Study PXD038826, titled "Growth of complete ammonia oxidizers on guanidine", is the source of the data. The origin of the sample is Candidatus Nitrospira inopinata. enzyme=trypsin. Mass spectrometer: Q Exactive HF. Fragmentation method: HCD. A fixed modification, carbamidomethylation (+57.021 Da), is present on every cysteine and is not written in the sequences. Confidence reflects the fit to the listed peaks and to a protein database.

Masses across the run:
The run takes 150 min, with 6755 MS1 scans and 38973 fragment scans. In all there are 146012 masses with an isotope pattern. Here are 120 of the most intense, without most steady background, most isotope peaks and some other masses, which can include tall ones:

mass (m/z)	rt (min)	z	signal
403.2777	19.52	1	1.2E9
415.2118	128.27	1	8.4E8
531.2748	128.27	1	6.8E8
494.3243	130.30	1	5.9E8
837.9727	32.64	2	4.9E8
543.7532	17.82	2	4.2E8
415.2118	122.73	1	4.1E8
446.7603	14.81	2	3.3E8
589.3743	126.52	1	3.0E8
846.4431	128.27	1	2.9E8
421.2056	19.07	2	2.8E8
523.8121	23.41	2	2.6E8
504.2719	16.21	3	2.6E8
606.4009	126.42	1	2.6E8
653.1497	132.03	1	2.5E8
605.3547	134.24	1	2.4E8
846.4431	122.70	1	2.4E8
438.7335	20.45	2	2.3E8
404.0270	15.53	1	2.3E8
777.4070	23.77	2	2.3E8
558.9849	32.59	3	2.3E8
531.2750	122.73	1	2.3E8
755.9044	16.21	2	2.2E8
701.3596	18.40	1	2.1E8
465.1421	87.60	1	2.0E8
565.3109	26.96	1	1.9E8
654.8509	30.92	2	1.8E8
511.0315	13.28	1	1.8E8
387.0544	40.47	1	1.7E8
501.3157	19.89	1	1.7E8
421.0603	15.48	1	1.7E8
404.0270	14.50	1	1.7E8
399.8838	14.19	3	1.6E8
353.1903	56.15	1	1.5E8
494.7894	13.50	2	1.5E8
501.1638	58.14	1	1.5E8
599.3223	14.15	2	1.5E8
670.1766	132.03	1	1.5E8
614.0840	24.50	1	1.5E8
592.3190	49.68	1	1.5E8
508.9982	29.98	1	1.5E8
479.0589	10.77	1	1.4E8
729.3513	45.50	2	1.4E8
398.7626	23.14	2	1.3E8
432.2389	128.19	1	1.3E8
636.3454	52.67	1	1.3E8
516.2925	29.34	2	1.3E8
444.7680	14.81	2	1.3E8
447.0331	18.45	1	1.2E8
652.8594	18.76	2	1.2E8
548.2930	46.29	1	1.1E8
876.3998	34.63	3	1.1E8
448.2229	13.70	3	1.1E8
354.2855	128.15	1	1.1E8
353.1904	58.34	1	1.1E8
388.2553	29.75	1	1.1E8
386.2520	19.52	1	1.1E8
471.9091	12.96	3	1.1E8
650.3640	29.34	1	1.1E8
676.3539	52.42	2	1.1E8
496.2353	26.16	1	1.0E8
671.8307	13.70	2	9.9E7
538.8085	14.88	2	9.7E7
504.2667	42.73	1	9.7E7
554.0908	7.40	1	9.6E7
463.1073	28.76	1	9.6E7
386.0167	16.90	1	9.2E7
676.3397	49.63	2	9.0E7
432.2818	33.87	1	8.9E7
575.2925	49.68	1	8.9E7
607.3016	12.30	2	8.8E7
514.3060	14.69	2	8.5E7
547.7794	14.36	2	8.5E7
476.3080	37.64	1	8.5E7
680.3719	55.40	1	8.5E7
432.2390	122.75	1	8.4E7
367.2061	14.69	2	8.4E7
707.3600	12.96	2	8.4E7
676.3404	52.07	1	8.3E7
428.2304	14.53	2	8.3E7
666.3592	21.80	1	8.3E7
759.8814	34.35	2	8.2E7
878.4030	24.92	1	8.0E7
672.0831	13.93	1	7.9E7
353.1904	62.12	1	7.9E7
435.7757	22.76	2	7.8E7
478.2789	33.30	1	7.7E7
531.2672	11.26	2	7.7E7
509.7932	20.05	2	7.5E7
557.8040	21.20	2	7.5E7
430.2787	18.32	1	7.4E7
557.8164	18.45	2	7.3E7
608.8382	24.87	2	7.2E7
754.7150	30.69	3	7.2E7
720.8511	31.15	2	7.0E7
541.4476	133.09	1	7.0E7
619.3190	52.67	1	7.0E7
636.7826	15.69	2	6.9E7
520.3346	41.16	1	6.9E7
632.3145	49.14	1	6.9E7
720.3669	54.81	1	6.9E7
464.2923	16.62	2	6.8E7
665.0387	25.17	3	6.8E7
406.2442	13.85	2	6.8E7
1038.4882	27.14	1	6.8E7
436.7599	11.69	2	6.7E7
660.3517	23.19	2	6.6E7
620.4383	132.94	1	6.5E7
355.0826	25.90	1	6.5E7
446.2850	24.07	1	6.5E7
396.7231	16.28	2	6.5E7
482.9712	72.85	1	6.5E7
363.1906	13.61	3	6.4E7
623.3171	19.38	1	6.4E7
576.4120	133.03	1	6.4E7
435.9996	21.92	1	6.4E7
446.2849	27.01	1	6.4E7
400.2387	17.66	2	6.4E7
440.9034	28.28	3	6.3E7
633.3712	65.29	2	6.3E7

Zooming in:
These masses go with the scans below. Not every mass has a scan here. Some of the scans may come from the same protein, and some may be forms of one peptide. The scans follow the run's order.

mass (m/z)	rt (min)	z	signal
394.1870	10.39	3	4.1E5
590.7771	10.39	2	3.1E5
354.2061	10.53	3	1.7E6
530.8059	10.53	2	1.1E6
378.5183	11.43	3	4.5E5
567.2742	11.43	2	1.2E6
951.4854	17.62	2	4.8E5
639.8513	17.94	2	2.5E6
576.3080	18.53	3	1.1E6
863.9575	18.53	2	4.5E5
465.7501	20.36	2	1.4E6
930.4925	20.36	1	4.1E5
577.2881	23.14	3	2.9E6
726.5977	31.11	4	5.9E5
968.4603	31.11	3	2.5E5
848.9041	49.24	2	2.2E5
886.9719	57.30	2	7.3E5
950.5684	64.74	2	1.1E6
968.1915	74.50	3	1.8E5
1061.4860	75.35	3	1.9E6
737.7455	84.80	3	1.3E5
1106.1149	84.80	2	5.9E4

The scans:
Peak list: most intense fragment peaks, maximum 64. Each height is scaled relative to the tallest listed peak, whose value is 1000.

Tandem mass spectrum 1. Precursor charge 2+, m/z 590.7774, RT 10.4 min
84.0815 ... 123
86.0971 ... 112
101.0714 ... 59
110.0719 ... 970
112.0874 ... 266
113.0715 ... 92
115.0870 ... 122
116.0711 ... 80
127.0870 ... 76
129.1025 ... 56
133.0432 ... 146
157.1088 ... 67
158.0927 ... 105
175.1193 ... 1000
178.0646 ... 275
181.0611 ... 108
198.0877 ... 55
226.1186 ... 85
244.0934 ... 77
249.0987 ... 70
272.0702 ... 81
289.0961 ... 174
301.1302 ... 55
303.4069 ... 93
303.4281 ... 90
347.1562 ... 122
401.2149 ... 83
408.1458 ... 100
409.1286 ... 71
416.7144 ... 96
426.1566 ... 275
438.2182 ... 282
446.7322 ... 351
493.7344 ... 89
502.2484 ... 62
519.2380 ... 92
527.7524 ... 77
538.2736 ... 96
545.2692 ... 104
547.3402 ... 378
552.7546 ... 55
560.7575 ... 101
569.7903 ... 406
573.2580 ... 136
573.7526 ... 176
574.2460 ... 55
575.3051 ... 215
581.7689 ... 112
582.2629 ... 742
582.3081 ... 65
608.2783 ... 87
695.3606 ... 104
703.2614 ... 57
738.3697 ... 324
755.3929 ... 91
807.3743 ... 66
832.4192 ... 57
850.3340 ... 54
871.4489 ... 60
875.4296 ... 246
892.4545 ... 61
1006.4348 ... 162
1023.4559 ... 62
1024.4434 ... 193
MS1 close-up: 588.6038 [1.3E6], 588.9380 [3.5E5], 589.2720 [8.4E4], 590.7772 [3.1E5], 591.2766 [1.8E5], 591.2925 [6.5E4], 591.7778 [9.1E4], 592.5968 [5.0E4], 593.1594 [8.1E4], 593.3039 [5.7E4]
Peaks accounted for: {"175.1193": "y1", "110.0719": "immonium H", "582.2629": "precursor-NH3++", "446.7322": "y6++", "738.3697": "y5-NH3", "438.2182": "y6-NH3++", "426.1566": "b3", "112.0874": "immonium R-NH3", "875.4296": "y6-NH3", "575.3051": "y4-NH3", "289.0961": "b2", "1006.4348": "b7", "133.0432": "a1", "581.7689": "precursor-H2O++", "158.0927": "y1-NH3", "408.1458": "b3-H2O", "755.3929": "y5", "272.0702": "b2-NH3", "409.1286": "b3-NH3", "157.1088": "y1-H2O", "502.2484": "y7-NH3++", "892.4545": "y6", "101.0714": "immonium Q", "703.2614": "b5", "301.1302": "int HY", "850.3340": "b6"}
Likeliest peptide: CQHYNFRR, 0.95
Protein: DNA polymerase III subunit gamma/tau (dnaX, A0A0S4KUG3, Candidatus Nitrospira)

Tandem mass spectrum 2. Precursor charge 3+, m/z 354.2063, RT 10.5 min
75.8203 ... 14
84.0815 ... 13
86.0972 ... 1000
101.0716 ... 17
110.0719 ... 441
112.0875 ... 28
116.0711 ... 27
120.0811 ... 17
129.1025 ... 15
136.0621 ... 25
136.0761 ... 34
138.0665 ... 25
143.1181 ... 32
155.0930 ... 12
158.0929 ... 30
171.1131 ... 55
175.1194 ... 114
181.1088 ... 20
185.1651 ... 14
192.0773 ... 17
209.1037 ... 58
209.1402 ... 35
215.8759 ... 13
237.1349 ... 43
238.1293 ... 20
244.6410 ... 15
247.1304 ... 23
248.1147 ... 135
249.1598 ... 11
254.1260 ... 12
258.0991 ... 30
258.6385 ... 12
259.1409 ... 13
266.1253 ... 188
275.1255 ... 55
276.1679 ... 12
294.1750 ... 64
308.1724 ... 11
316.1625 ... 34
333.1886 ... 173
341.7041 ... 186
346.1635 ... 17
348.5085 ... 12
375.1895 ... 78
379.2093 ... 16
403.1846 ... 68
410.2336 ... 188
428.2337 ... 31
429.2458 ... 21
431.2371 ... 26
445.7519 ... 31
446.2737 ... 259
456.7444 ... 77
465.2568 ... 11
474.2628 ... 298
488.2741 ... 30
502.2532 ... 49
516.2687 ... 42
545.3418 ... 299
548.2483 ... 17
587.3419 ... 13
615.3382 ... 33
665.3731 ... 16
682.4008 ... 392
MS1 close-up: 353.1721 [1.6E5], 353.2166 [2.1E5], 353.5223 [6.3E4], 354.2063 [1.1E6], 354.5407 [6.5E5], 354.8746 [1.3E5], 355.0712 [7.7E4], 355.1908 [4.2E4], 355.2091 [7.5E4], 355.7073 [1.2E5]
Peaks accounted for: {"86.0972": "immonium L/I", "110.0719": "immonium H", "682.4008": "y6", "545.3418": "y5", "474.2628": "y9++", "446.2737": "y4", "266.1253": "int GAH", "410.2336": "y7++", "341.7041": "y6++", "333.1886": "y3", "175.1194": "y1", "403.1846": "int GAHH", "209.1037": "int AH", "275.1255": "int HH", "171.1131": "b2", "237.1349": "int HV", "516.2687": "b5", "209.1402": "int HV-CO", "316.1625": "y3-NH3", "615.3382": "b6", "143.1181": "a2", "445.7519": "y8++", "158.0929": "y1-NH3", "488.2741": "a5", "112.0875": "immonium R-NH3", "247.1304": "int HH-CO", "429.2458": "y4-NH3", "181.1088": "int AH-CO", "346.1635": "int AHH", "665.3731": "y6-NH3", "379.2093": "b4", "587.3419": "a6", "259.1409": "y2-NH3", "276.1679": "y2", "258.6385": "b5++", "465.2568": "y9-H2O++", "308.1724": "b6++"}
Likeliest peptide: LGAHHVIGTR, 0.99
Protein: Isoleucine--tRNA ligase (ileS, A0A0S4KR26, Candidatus Nitrospira)

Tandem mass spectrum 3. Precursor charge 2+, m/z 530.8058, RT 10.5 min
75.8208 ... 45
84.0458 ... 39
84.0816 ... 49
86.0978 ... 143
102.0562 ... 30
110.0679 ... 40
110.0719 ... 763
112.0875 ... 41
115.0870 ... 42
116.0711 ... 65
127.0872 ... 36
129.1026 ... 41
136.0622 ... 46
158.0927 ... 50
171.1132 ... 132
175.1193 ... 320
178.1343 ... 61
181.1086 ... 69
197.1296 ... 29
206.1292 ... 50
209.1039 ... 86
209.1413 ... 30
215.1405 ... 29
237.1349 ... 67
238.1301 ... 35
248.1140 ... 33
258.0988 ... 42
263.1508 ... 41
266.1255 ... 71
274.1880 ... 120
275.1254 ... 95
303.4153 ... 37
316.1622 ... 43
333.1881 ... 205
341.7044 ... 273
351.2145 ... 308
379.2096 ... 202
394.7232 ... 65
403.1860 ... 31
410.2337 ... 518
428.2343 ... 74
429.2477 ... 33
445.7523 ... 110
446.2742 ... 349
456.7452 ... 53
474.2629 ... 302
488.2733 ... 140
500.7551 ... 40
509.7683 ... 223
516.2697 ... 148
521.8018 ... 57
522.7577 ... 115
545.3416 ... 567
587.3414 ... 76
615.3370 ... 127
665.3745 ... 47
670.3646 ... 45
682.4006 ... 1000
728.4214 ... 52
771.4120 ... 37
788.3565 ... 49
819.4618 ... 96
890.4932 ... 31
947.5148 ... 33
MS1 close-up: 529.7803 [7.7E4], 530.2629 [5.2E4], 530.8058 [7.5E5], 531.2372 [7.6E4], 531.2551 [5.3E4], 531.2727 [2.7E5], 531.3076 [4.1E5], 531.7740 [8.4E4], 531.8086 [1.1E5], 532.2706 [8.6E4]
The same neutral mass as scan 2, at another charge and at about the same time. The peaks in common include scan 2's y3, y4, y5, y6, y6++, y7++, y8++ and y9++.
Peaks accounted for: {"682.4006": "y6", "110.0719": "immonium H", "545.3416": "y5", "410.2337": "y7++", "446.2742": "y4", "175.1193": "y1", "351.2145": "a4", "474.2629": "y9++", "341.7044": "y6++", "333.1881": "y3", "379.2096": "b4", "516.2697": "b5", "86.0978": "immonium L/I", "488.2733": "a5", "171.1132": "b2", "615.3370": "b6", "445.7523": "y8++", "819.4618": "y7", "275.1254": "int HH", "209.1039": "int AH", "587.3414": "a6", "266.1255": "int GAH", "181.1086": "int AH-CO", "237.1349": "int HV", "521.8018": "precursor-H2O++", "728.4214": "b7", "158.0927": "y1-NH3", "665.3745": "y6-NH3", "316.1622": "y3-NH3", "112.0875": "immonium R-NH3", "947.5148": "y9", "429.2477": "y4-NH3", "890.4932": "y8", "403.1860": "int GAHH", "209.1413": "int HV-CO"}
Likeliest peptide: LGAHHVIGTR, 0.99
Protein: Isoleucine--tRNA ligase (ileS, A0A0S4KR26, Candidatus Nitrospira)

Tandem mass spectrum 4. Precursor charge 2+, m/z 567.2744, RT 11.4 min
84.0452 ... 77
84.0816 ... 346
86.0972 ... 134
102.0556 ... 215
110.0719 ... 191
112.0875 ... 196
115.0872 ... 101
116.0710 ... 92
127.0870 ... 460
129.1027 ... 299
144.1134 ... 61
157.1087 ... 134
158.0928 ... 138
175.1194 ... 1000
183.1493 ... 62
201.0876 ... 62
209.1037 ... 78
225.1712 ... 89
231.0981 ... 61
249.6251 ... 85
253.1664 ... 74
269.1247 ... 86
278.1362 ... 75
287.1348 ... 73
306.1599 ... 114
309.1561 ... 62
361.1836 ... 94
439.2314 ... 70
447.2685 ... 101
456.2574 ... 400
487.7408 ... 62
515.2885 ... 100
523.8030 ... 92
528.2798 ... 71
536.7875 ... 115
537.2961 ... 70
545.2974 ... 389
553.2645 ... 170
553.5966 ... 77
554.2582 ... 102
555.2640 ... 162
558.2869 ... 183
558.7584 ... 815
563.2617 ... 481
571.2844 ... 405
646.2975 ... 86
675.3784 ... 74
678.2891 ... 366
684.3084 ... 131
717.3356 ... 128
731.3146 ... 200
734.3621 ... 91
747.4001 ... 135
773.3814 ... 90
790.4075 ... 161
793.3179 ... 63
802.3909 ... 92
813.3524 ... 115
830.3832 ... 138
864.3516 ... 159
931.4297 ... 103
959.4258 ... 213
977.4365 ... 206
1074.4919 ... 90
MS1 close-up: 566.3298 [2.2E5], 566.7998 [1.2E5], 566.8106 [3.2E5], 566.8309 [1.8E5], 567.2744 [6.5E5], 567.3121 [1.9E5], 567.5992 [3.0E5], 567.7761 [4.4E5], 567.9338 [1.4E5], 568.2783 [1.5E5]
Peaks accounted for: {"175.1194": "y1", "558.7584": "precursor-NH3++", "563.2617": "y4", "571.2844": "b5", "456.2574": "b4", "678.2891": "y5", "102.0556": "immonium E", "959.4258": "b8", "977.4365": "y8", "731.3146": "b6", "112.0875": "immonium R-NH3", "864.3516": "y7", "158.0928": "y1-NH3", "830.3832": "b7", "157.1087": "y1-H2O", "86.0972": "immonium L/I", "813.3524": "b7-NH3", "931.4297": "a8", "554.2582": "b5-NH3", "802.3909": "a7", "84.0452": "immonium E-H2O", "253.1664": "b2-NH3", "287.1348": "y2-NH3", "439.2314": "b4-NH3", "793.3179": "y6"}
Likeliest peptide: RLADDCVER, 0.99
Protein: Farnesyl diphosphate synthase (Modular protein) (NITINOP_0337, A0A0S4KPT7, Candidatus Nitrospira)

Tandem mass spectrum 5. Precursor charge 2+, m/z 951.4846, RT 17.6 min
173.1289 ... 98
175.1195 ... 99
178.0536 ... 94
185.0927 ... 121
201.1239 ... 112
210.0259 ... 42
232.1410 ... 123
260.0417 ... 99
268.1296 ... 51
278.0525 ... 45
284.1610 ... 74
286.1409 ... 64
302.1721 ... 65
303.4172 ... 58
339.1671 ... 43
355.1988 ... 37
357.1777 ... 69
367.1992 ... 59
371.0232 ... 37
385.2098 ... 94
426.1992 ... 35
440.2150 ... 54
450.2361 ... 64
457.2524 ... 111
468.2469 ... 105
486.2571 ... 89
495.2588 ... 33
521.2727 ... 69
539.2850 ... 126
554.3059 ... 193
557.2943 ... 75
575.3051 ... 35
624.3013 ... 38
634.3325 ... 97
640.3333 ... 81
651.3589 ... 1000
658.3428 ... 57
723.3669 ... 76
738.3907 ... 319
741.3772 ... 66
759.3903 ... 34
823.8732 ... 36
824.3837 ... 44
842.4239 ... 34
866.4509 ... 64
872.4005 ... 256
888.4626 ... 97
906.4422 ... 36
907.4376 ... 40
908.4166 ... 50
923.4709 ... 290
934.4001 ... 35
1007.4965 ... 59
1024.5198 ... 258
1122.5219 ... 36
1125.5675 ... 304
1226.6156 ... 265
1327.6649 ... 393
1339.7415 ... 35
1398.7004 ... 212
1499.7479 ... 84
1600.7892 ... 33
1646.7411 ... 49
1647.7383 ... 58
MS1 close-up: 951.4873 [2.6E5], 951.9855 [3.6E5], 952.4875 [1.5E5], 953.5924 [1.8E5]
Peaks accounted for: {"651.3589": "y6", "1327.6649": "y13", "738.3907": "y7", "1125.5675": "y11", "923.4709": "y9", "1226.6156": "y12", "1024.5198": "y10", "1398.7004": "y14", "554.3059": "y5", "232.1410": "y2", "185.0927": "int SP", "201.1239": "b2", "457.2524": "y4", "175.1195": "y1", "173.1289": "a2", "634.3325": "y6-NH3", "385.2098": "b4-H2O", "486.2571": "b5-H2O", "1499.7479": "y15", "557.2943": "b6-H2O", "284.1610": "b3-H2O", "741.3772": "y15-H2O++", "302.1721": "b3", "866.4509": "y8", "1007.4965": "y10-NH3", "658.3428": "b7-H2O", "907.4376": "y9-NH3 M+1", "906.4422": "y9-NH3", "575.3051": "b6", "759.3903": "b8-H2O", "842.4239": "y17-H2O++", "1600.7892": "y16"}
Likeliest peptide: SLTTTATTTTGQSPPPQGR, 0.99
Protein: DNA polymerase III subunit gamma/tau (dnaX, A0A0S4KUG3, Candidatus Nitrospira)

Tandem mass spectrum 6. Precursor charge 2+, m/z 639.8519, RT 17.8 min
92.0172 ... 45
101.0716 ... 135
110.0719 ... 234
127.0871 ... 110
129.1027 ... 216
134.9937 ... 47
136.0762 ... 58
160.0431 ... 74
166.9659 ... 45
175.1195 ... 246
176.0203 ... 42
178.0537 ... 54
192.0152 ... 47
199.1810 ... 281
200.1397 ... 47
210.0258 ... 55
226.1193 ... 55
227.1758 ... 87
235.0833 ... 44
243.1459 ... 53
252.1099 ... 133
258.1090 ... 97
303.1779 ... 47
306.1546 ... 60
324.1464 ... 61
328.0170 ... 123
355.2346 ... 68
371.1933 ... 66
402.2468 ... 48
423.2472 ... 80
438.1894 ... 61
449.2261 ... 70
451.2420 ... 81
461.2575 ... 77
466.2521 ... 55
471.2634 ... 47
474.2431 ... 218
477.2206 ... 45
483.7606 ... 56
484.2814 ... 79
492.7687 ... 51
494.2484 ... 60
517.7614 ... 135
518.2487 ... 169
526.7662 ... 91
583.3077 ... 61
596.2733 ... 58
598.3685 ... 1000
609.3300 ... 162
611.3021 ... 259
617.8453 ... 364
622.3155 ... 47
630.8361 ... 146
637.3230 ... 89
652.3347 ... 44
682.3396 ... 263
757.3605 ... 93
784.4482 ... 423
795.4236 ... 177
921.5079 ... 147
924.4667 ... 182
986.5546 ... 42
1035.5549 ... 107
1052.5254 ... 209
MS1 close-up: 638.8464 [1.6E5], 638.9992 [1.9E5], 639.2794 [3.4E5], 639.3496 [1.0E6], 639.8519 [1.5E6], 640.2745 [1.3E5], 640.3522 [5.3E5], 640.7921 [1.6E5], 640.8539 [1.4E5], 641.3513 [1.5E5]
Peaks accounted for: {"199.1810": "a2", "682.3396": "y7", "611.3021": "y6", "175.1195": "y1", "110.0719": "immonium H", "474.2431": "y5", "1052.5254": "y10", "924.4667": "y9", "795.4236": "y8", "518.2487": "y10-NH3++", "101.0716": "immonium Q", "517.7614": "y10-H2O++", "526.7662": "y10++", "227.1758": "b2", "484.2814": "b4", "355.2346": "b3", "371.1933": "int IQE", "583.3077": "y11++", "306.1546": "y6++"}
Likeliest peptide: LIQELAHGAGNR, 0.99
Protein: Farnesyl diphosphate synthase (Modular protein) (NITINOP_0337, A0A0S4KPT7, Candidatus Nitrospira)

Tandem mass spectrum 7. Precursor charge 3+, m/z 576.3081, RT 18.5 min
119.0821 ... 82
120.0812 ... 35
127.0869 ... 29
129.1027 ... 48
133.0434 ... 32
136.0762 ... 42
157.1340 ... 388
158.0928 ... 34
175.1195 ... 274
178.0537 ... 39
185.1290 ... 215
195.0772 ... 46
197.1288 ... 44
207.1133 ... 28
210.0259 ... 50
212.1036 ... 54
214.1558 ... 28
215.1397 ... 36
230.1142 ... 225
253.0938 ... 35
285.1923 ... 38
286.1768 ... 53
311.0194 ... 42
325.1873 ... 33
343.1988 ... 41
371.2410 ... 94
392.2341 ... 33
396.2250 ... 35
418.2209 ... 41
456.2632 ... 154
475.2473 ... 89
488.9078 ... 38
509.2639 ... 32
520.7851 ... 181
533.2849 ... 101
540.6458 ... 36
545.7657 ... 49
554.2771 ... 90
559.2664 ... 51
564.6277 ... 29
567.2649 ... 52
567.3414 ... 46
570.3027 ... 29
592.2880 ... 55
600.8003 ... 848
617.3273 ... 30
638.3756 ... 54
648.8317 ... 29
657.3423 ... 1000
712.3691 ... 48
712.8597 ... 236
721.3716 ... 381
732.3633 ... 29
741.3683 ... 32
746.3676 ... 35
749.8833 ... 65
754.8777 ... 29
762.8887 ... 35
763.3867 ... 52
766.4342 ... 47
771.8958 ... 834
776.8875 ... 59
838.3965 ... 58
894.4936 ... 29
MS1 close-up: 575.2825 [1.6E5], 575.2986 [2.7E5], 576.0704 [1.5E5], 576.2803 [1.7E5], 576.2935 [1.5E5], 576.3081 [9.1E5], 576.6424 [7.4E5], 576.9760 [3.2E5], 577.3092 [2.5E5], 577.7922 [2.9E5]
Peaks accounted for: {"657.3423": "y11++", "600.8003": "y10++", "771.8958": "y13++", "157.1340": "a2", "721.3716": "y12++", "175.1195": "y1", "712.8597": "y12-NH3++", "230.1142": "int TQ", "185.1290": "b2", "520.7851": "y9++", "456.2632": "y8++", "371.2410": "y3", "592.2880": "y10-NH3++", "212.1036": "int TQ-H2O", "638.3756": "y6-NH3", "286.1768": "b3", "763.3867": "y13-NH3++", "712.3691": "y12-H2O++", "766.4342": "y7-NH3", "567.3414": "y5-NH3", "197.1288": "int PV", "343.1988": "int LTQ", "215.1397": "int LT", "396.2250": "b4-H2O", "762.8887": "y13-H2O++", "158.0928": "y1-NH3", "325.1873": "int LTQ-H2O", "392.2341": "y7++", "133.0434": "immonium C(cam)", "894.4936": "y8-NH3", "570.3027": "precursor-H2O+++", "648.8317": "y11-NH3++"}
Likeliest peptide: ALTQLCEQQAGRPVR, 0.99
Protein: DNA polymerase III subunit gamma/tau (dnaX, A0A0S4KUG3, Candidatus Nitrospira)

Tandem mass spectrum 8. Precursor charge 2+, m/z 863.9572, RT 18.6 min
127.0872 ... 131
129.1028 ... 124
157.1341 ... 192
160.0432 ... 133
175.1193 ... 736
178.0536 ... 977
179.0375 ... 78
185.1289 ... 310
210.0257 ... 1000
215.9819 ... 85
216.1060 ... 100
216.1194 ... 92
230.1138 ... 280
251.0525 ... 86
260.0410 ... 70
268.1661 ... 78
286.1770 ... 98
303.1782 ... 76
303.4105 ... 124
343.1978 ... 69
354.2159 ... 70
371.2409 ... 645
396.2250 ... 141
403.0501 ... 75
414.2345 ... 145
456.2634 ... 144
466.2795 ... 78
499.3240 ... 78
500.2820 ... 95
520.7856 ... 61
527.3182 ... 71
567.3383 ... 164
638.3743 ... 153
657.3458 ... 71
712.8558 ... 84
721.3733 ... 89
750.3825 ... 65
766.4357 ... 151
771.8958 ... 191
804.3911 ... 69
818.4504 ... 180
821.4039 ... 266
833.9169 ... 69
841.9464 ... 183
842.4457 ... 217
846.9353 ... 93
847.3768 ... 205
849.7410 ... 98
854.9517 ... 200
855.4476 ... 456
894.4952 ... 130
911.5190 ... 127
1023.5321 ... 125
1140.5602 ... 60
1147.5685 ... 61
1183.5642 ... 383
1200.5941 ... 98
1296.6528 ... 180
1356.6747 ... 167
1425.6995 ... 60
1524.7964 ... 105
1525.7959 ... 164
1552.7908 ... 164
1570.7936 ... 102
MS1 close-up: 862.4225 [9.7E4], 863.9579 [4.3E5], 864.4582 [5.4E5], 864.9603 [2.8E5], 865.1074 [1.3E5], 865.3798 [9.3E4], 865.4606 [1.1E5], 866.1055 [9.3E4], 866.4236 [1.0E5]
Same neutral mass as scan 7, at another charge and at about the same time. Recurring here: scan 7's b3, y1, y3, y8++, y9++, y11++, y12++ and y13++.
Peaks accounted for: {"175.1193": "y1", "371.2409": "y3", "855.4476": "precursor-NH3++", "185.1289": "b2", "230.1138": "int TQ", "854.9517": "precursor-H2O++", "157.1341": "a2", "771.8958": "y13++", "1296.6528": "y11-NH3", "1356.6747": "b12", "567.3383": "y5-NH3", "1525.7959": "a14 M+1", "1552.7908": "b14", "638.3743": "y6-NH3", "766.4357": "y7-NH3", "414.2345": "b4", "456.2634": "y8++", "396.2250": "b4-H2O", "894.4952": "y8-NH3", "911.5190": "y8", "1023.5321": "y9-NH3", "1524.7964": "a14", "286.1770": "b3", "1200.5941": "y10", "721.3733": "y12++", "712.8558": "y12-NH3++", "268.1661": "b3-H2O", "499.3240": "a5", "657.3458": "y11++", "527.3182": "b5", "354.2159": "y3-NH3", "343.1978": "int LTQ", "520.7856": "y9++"}
Likeliest peptide: ALTQLCEQQAGRPVR, 0.99
Protein: DNA polymerase III subunit gamma/tau (dnaX, A0A0S4KUG3, Candidatus Nitrospira)

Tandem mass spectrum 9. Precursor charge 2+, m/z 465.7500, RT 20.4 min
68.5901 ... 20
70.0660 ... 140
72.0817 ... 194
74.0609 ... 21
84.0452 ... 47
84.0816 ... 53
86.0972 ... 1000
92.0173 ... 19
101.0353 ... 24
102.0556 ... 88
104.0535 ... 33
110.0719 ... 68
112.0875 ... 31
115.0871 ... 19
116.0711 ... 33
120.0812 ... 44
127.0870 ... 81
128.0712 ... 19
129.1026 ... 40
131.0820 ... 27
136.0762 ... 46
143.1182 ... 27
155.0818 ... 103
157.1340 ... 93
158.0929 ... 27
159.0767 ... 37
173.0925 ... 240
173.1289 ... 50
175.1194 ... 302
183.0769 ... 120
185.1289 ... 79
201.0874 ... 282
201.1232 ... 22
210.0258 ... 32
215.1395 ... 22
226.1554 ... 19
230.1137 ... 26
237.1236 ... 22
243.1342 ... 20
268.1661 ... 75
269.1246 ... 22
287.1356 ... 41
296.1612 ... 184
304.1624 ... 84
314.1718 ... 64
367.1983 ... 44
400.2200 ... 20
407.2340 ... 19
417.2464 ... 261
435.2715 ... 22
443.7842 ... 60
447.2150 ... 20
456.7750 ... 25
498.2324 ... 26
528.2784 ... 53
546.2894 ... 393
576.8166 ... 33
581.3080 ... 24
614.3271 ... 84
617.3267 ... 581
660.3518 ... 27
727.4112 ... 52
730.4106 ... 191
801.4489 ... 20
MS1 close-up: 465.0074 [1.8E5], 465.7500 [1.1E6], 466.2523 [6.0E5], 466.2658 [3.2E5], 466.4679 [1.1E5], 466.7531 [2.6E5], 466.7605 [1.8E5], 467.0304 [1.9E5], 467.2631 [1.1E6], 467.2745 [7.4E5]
Peaks accounted for: {"86.0972": "immonium L/I", "617.3267": "y5", "546.2894": "y4", "175.1194": "y1", "201.0874": "b2", "417.2464": "y3", "173.0925": "a2", "730.4106": "y6", "296.1612": "b3-H2O", "183.0769": "b2-H2O", "157.1340": "int AL-CO", "102.0556": "a1", "304.1624": "y2", "185.1289": "int AL", "314.1718": "b3", "528.2784": "y4-H2O", "84.0452": "immonium E-H2O", "367.1983": "b4-H2O", "287.1356": "y2-NH3", "112.0875": "immonium R-NH3", "158.0929": "y1-NH3", "215.1395": "int EI-CO", "801.4489": "y7", "243.1342": "int EI", "400.2200": "y3-NH3"}
Likeliest peptide: EALAEIER, 0.99
Protein: Isoleucine--tRNA ligase (ileS, A0A0S4KR26, Candidatus Nitrospira)

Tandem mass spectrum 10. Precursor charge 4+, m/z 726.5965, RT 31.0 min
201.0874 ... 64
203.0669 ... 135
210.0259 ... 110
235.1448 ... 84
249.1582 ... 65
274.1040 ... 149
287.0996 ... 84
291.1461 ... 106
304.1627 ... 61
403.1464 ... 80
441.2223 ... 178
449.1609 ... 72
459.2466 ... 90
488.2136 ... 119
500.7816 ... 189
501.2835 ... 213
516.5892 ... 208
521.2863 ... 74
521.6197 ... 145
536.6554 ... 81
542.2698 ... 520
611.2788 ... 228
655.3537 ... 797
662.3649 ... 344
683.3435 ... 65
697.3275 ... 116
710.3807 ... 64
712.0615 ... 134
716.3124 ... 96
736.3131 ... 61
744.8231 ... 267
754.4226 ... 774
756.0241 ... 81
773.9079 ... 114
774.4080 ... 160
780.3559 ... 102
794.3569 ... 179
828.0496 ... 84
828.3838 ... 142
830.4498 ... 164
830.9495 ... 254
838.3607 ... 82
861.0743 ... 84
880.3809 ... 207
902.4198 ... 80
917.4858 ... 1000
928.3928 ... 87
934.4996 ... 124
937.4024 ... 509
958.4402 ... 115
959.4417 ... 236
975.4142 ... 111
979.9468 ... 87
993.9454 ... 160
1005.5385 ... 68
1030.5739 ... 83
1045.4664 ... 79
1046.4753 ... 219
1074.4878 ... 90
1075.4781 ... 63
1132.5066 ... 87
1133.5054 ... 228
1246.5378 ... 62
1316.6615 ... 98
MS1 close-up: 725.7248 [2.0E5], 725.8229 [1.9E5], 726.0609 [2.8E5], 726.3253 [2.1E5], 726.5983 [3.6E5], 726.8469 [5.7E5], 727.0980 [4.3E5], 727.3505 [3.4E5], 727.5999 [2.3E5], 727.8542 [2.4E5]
Peaks accounted for: {"917.4858": "y7", "655.3537": "y5", "754.4226": "y6", "542.2698": "y4", "937.4024": "b19++", "744.8231": "b15++", "880.3809": "b18++", "794.3569": "b16++", "441.2223": "y3", "993.9454": "b20++", "274.1040": "b3", "203.0669": "b2", "488.2136": "b9++", "975.4142": "b9", "1316.6615": "y11", "716.3124": "b14++", "459.2466": "y7++", "1074.4878": "b10", "928.3928": "b19-H2O++", "287.0996": "int GDN", "1030.5739": "y8", "838.3607": "b8", "403.1464": "b4", "201.0874": "int AE", "1075.4781": "b21++", "1246.5378": "b12", "736.3131": "b15-NH3++", "304.1627": "y2"}
Likeliest peptide: SDAESKGYHVGDGQGVGDNIYVITHER, 0.99
Protein: Uncharacterized ferredoxin-like protein HI_0527 (NITINOP_0793, A0A0S4KRC3, Candidatus Nitrospira)

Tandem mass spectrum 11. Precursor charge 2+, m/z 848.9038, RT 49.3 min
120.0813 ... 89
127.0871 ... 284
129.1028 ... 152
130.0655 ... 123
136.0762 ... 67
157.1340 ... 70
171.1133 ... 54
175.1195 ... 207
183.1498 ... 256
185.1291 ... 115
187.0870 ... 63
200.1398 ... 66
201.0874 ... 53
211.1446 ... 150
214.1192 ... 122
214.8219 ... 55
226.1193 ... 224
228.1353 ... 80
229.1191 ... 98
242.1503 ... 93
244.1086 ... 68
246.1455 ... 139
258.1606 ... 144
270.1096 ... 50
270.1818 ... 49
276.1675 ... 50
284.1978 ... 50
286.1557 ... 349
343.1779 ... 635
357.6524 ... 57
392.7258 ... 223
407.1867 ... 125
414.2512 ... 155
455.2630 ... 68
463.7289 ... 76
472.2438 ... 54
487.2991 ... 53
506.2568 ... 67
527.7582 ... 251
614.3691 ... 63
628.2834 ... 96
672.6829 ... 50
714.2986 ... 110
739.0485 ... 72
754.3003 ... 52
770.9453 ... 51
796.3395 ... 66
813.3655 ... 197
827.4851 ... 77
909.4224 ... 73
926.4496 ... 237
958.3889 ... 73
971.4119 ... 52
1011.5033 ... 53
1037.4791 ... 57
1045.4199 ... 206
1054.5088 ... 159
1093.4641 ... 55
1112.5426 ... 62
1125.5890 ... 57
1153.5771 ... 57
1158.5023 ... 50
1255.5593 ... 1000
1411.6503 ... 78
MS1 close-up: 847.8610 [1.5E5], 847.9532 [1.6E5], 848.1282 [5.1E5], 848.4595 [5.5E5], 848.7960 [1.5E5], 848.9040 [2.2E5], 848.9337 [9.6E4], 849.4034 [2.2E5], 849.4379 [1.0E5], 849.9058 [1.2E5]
Peaks accounted for: {"1255.5593": "y11", "343.1779": "b3", "286.1557": "b2", "175.1195": "y1", "1045.4199": "y9", "258.1606": "a2", "628.2834": "y11++", "120.0813": "immonium F", "1411.6503": "y13", "958.3889": "y8", "754.3003": "y6", "1158.5023": "y10"}
Likeliest peptide: VWGVPISGFTCASCR, 0.98
Protein: Isoleucine--tRNA ligase (ileS, A0A0S4KR26, Candidatus Nitrospira)

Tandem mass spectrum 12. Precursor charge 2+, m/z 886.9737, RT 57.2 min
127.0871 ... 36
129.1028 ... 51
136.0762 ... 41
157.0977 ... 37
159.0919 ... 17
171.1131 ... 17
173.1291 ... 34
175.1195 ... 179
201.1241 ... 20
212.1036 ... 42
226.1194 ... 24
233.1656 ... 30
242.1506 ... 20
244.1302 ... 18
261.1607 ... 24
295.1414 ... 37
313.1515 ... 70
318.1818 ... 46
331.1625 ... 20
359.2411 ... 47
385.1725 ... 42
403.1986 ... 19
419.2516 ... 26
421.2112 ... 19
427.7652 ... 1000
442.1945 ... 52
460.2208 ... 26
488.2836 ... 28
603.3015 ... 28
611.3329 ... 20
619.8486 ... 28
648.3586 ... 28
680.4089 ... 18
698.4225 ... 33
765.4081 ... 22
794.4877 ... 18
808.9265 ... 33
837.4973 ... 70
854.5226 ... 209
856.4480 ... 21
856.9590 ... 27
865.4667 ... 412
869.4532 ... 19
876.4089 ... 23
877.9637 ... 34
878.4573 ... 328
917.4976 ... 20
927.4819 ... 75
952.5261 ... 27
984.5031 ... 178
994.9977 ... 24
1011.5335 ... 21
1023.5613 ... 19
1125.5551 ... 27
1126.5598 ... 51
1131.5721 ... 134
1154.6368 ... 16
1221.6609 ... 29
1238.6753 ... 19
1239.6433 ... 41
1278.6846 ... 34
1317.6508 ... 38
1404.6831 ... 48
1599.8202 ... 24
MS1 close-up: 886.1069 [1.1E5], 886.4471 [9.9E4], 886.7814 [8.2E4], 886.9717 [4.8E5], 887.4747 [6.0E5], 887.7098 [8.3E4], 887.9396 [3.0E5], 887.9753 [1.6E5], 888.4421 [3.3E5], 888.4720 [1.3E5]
Peaks accounted for: {"878.4573": "precursor-NH3++", "854.5226": "y7", "175.1195": "y1", "837.4973": "y7-NH3", "313.1515": "b3-H2O", "129.1028": "a1", "359.2411": "y3", "385.1725": "int PTAD", "157.0977": "b1", "877.9637": "precursor-H2O++", "1278.6846": "y12-NH3", "808.9265": "y15++", "1221.6609": "y11-NH3", "488.2836": "y4", "619.8486": "y11++", "648.3586": "y12++", "952.5261": "y8-NH3", "460.2208": "b4-H2O", "226.1194": "b2-H2O", "1599.8202": "y15-NH3", "765.4081": "y14++", "331.1625": "b3", "611.3329": "y11-NH3++", "1023.5613": "y9-NH3", "403.1986": "int FGPT", "244.1302": "b2", "680.4089": "int PLREIA"}
Likeliest peptide: [Carbamyl]-LSSFGPTADPLREIAR, 0.90
Protein: Farnesyl diphosphate synthase (Modular protein) (NITINOP_0337, A0A0S4KPT7, Candidatus Nitrospira)

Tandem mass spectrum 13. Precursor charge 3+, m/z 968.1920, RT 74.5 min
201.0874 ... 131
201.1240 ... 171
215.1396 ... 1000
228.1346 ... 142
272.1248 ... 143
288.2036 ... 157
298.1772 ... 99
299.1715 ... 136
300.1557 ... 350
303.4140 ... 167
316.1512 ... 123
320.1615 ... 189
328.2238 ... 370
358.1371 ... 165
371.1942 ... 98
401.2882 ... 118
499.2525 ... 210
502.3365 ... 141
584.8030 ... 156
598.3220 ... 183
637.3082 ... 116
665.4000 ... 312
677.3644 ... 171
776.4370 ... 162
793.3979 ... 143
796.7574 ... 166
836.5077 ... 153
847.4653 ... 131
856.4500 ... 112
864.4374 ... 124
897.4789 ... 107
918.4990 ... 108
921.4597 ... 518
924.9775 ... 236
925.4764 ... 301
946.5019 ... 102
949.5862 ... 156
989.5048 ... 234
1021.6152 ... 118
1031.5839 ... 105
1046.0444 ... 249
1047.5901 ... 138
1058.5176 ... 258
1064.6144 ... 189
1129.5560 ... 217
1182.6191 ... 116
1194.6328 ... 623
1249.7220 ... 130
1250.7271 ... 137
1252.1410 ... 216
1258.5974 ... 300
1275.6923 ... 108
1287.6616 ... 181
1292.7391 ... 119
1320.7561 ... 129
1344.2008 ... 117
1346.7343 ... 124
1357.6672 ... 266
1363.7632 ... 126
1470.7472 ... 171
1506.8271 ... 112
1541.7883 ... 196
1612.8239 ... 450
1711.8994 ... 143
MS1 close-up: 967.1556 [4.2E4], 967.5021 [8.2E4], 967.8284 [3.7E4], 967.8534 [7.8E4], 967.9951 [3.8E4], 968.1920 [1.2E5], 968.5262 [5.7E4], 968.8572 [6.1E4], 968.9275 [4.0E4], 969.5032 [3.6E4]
Peaks accounted for: {"215.1396": "b2", "1194.6328": "y22++", "921.4597": "y8", "1612.8239": "y15", "328.2238": "b3", "300.1557": "int LAD", "925.4764": "y17++ M+1", "1258.5974": "y11", "1357.6672": "y12", "1058.5176": "y9", "1046.0444": "y19++", "924.9775": "y17++", "989.5048": "y18++", "1129.5560": "y10", "1252.1410": "y23++", "1541.7883": "y14", "1287.6616": "y24++", "1470.7472": "y13", "201.1240": "int TV", "677.3644": "int PTVIEH", "793.3979": "y6", "1711.8994": "y16", "228.1346": "int AGV", "201.0874": "int EA", "864.4374": "y7", "1344.2008": "y25++", "637.3082": "y4", "856.4500": "y16++", "298.1772": "int PTV"}
Likeliest peptide: TLLADPTVIEHVAALVEAHGAGVWFER as its M+1 isotope, 0.90
Protein: Isoleucine--tRNA ligase (ileS, A0A0S4KR26, Candidatus Nitrospira)

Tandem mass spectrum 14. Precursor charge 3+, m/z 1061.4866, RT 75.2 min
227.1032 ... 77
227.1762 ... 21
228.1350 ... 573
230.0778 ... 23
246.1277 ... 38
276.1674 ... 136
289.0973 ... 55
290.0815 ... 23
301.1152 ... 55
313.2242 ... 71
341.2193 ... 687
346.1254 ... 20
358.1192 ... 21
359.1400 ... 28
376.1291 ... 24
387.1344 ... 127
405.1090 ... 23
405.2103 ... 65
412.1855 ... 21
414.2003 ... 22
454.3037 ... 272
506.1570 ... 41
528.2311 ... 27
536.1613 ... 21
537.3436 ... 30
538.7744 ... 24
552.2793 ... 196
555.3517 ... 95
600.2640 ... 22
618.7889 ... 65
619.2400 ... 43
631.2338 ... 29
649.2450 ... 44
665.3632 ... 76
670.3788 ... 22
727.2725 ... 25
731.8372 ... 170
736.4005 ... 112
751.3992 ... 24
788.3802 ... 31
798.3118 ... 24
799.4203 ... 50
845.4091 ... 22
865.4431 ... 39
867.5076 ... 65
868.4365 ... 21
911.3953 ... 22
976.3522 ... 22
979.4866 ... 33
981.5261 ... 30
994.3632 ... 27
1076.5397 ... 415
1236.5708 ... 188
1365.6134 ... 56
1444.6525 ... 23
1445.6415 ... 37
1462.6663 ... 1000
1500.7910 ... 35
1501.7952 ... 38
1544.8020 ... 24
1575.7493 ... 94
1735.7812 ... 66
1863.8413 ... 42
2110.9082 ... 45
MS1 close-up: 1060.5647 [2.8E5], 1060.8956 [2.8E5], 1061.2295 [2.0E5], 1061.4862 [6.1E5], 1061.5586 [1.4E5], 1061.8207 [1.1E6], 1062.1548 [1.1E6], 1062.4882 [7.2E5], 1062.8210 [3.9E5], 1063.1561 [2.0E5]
Peaks accounted for: {"1462.6663": "y12", "341.2193": "b3", "228.1350": "b2", "1076.5397": "y9", "454.3037": "b4", "552.2793": "y4", "1236.5708": "y10", "731.8372": "y12++", "276.1674": "y2", "387.1344": "int PEC", "736.4005": "y6", "555.3517": "b5", "1575.7493": "y13", "227.1032": "int PE", "665.3632": "y5", "313.2242": "a3", "1735.7812": "y14", "618.7889": "y10++", "405.2103": "y3", "1365.6134": "y11", "289.0973": "int CGA", "799.4203": "b7", "2110.9082": "y18", "1863.8413": "y16", "506.1570": "int TDEC", "865.4431": "y7", "1445.6415": "y12-NH3", "979.4866": "y8", "788.3802": "y13++", "537.3436": "b5-H2O", "727.2725": "int PECPNE", "376.1291": "int SCGA", "538.7744": "y9++", "405.1090": "int DEC", "1444.6525": "y12-H2O", "290.0815": "int EC", "670.3788": "b6", "227.1762": "int LL", "412.1855": "int PNEA", "346.1254": "int TDE"}
Likeliest peptide: [Carbamyl]-ALLITDECISCGACLPECPNEAIFETR, 0.85
Protein: Uncharacterized ferredoxin-like protein HI_0527 (NITINOP_0793, A0A0S4KRC3, Candidatus Nitrospira)

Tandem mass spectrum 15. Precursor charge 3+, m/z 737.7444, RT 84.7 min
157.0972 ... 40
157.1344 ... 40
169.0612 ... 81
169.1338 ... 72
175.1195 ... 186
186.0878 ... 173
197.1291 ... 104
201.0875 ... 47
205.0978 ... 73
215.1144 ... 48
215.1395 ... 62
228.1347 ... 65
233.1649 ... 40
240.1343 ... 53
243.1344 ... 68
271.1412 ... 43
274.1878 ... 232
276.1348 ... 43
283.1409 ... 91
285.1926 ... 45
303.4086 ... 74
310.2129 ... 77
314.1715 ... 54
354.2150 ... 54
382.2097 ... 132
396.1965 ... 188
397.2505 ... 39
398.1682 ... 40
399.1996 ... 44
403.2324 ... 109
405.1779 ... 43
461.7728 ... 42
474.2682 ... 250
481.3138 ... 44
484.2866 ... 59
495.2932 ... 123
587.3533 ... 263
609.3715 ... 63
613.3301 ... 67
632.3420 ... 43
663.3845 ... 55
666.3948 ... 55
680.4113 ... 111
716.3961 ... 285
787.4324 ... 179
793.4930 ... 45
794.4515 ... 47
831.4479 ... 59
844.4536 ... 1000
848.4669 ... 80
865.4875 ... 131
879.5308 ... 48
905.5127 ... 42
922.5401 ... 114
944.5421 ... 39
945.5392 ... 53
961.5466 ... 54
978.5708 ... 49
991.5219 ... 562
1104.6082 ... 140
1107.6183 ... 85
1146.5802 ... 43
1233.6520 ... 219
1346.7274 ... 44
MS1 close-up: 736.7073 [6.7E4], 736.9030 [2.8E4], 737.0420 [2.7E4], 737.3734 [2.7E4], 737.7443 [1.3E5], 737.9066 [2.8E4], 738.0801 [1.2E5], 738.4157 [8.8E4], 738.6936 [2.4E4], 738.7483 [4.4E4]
Peaks accounted for: {"844.4536": "y8", "991.5219": "y9", "716.3961": "y6", "587.3533": "y5", "474.2682": "y4", "274.1878": "y2", "1233.6520": "y11", "175.1195": "y1", "787.4324": "y7", "186.0878": "b2", "1104.6082": "y10", "382.2097": "b4", "865.4875": "b8", "495.2932": "b5", "680.4113": "int PVIK[Carbamyl]QA", "403.2324": "y3", "197.1291": "int PV", "283.1409": "b3", "1107.6183": "b10", "169.0612": "b2-NH3", "848.4669": "b8-NH3", "310.2129": "int PVI", "205.0978": "int FG", "169.1338": "int PV-CO", "243.1344": "int IE", "609.3715": "int PVIK[Carbamyl]Q", "215.1395": "int IE-CO", "484.2866": "int IK[Carbamyl]QA", "666.3948": "b6", "354.2150": "a4", "961.5466": "b9-NH3", "314.1715": "int AIE", "978.5708": "b9", "201.0875": "int AE", "794.4515": "b7", "285.1926": "int IK[Carbamyl]", "481.3138": "int PVIK[Carbamyl]", "1346.7274": "y12", "276.1348": "int FGA", "405.1779": "int FGAE"}
Likeliest peptide: ANPVIK[Carbamyl]QAIEIFGAELAEVR, 0.90
Protein: DNA polymerase III subunit gamma/tau (dnaX, A0A0S4KUG3, Candidatus Nitrospira)

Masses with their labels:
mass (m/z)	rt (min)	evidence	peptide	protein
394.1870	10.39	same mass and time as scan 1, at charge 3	CQHYNFRR	dnaX
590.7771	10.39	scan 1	CQHYNFRR	dnaX
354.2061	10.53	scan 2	LGAHHVIGTR	ileS
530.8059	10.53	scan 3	LGAHHVIGTR	ileS
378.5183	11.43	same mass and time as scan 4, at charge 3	RLADDCVER	Farnesyl diphosphate synthase (Modular protein) (A0A0S4KPT7)
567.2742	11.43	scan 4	RLADDCVER	Farnesyl diphosphate synthase (Modular protein) (A0A0S4KPT7)
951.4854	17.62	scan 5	SLTTTATTTTGQSPPPQGR	dnaX
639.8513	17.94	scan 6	LIQELAHGAGNR	Farnesyl diphosphate synthase (Modular protein) (A0A0S4KPT7)
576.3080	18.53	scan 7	ALTQLCEQQAGRPVR	dnaX
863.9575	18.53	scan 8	ALTQLCEQQAGRPVR	dnaX
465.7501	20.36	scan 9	EALAEIER	ileS
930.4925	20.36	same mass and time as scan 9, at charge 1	EALAEIER	ileS
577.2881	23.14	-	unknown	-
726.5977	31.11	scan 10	SDAESKGYHVGDGQGVGDNIYVITHER	Uncharacterized ferredoxin-like protein HI_0527 (A0A0S4KRC3)
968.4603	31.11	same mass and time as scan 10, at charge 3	SDAESKGYHVGDGQGVGDNIYVITHER	Uncharacterized ferredoxin-like protein HI_0527 (A0A0S4KRC3)
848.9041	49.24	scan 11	VWGVPISGFTCASCR	ileS
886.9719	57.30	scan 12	[Carbamyl]-LSSFGPTADPLREIAR	Farnesyl diphosphate synthase (Modular protein) (A0A0S4KPT7)
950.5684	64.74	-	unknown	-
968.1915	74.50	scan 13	TLLADPTVIEHVAALVEAHGAGVWFER as its M+1 isotope	ileS
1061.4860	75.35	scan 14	[Carbamyl]-ALLITDECISCGACLPECPNEAIFETR	Uncharacterized ferredoxin-like protein HI_0527 (A0A0S4KRC3)
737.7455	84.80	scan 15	ANPVIK[Carbamyl]QAIEIFGAELAEVR	dnaX
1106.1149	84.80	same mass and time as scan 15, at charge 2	ANPVIK[Carbamyl]QAIEIFGAELAEVR	dnaX

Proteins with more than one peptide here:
- Scans 1, 5, 7, 8 and 15: 4 peptides of DNA polymerase III subunit gamma/tau (dnaX, A0A0S4KUG3, Candidatus Nitrospira). These scans cover residues 170-177, 424-442, 530-544 and 581-600 of its 609 residues.
- Scans 2, 3, 9, 11 and 13: 4 peptides of Isoleucine--tRNA ligase (ileS, A0A0S4KR26, Candidatus Nitrospira). These scans cover residues 290-299, 444-451 and 480-521 of its 939 residues.
- Scans 4, 6 and 12: 3 peptides of Farnesyl diphosphate synthase (Modular protein) (NITINOP_0337, A0A0S4KPT7, Candidatus Nitrospira). These scans cover residues 229-240, 348-356 and 361-376 of its 383 residues.
- Scans 10 and 14: 2 peptides of Uncharacterized ferredoxin-like protein HI_0527 (NITINOP_0793, A0A0S4KRC3, Candidatus Nitrospira). These scans cover residues 2-55 of its 115 residues.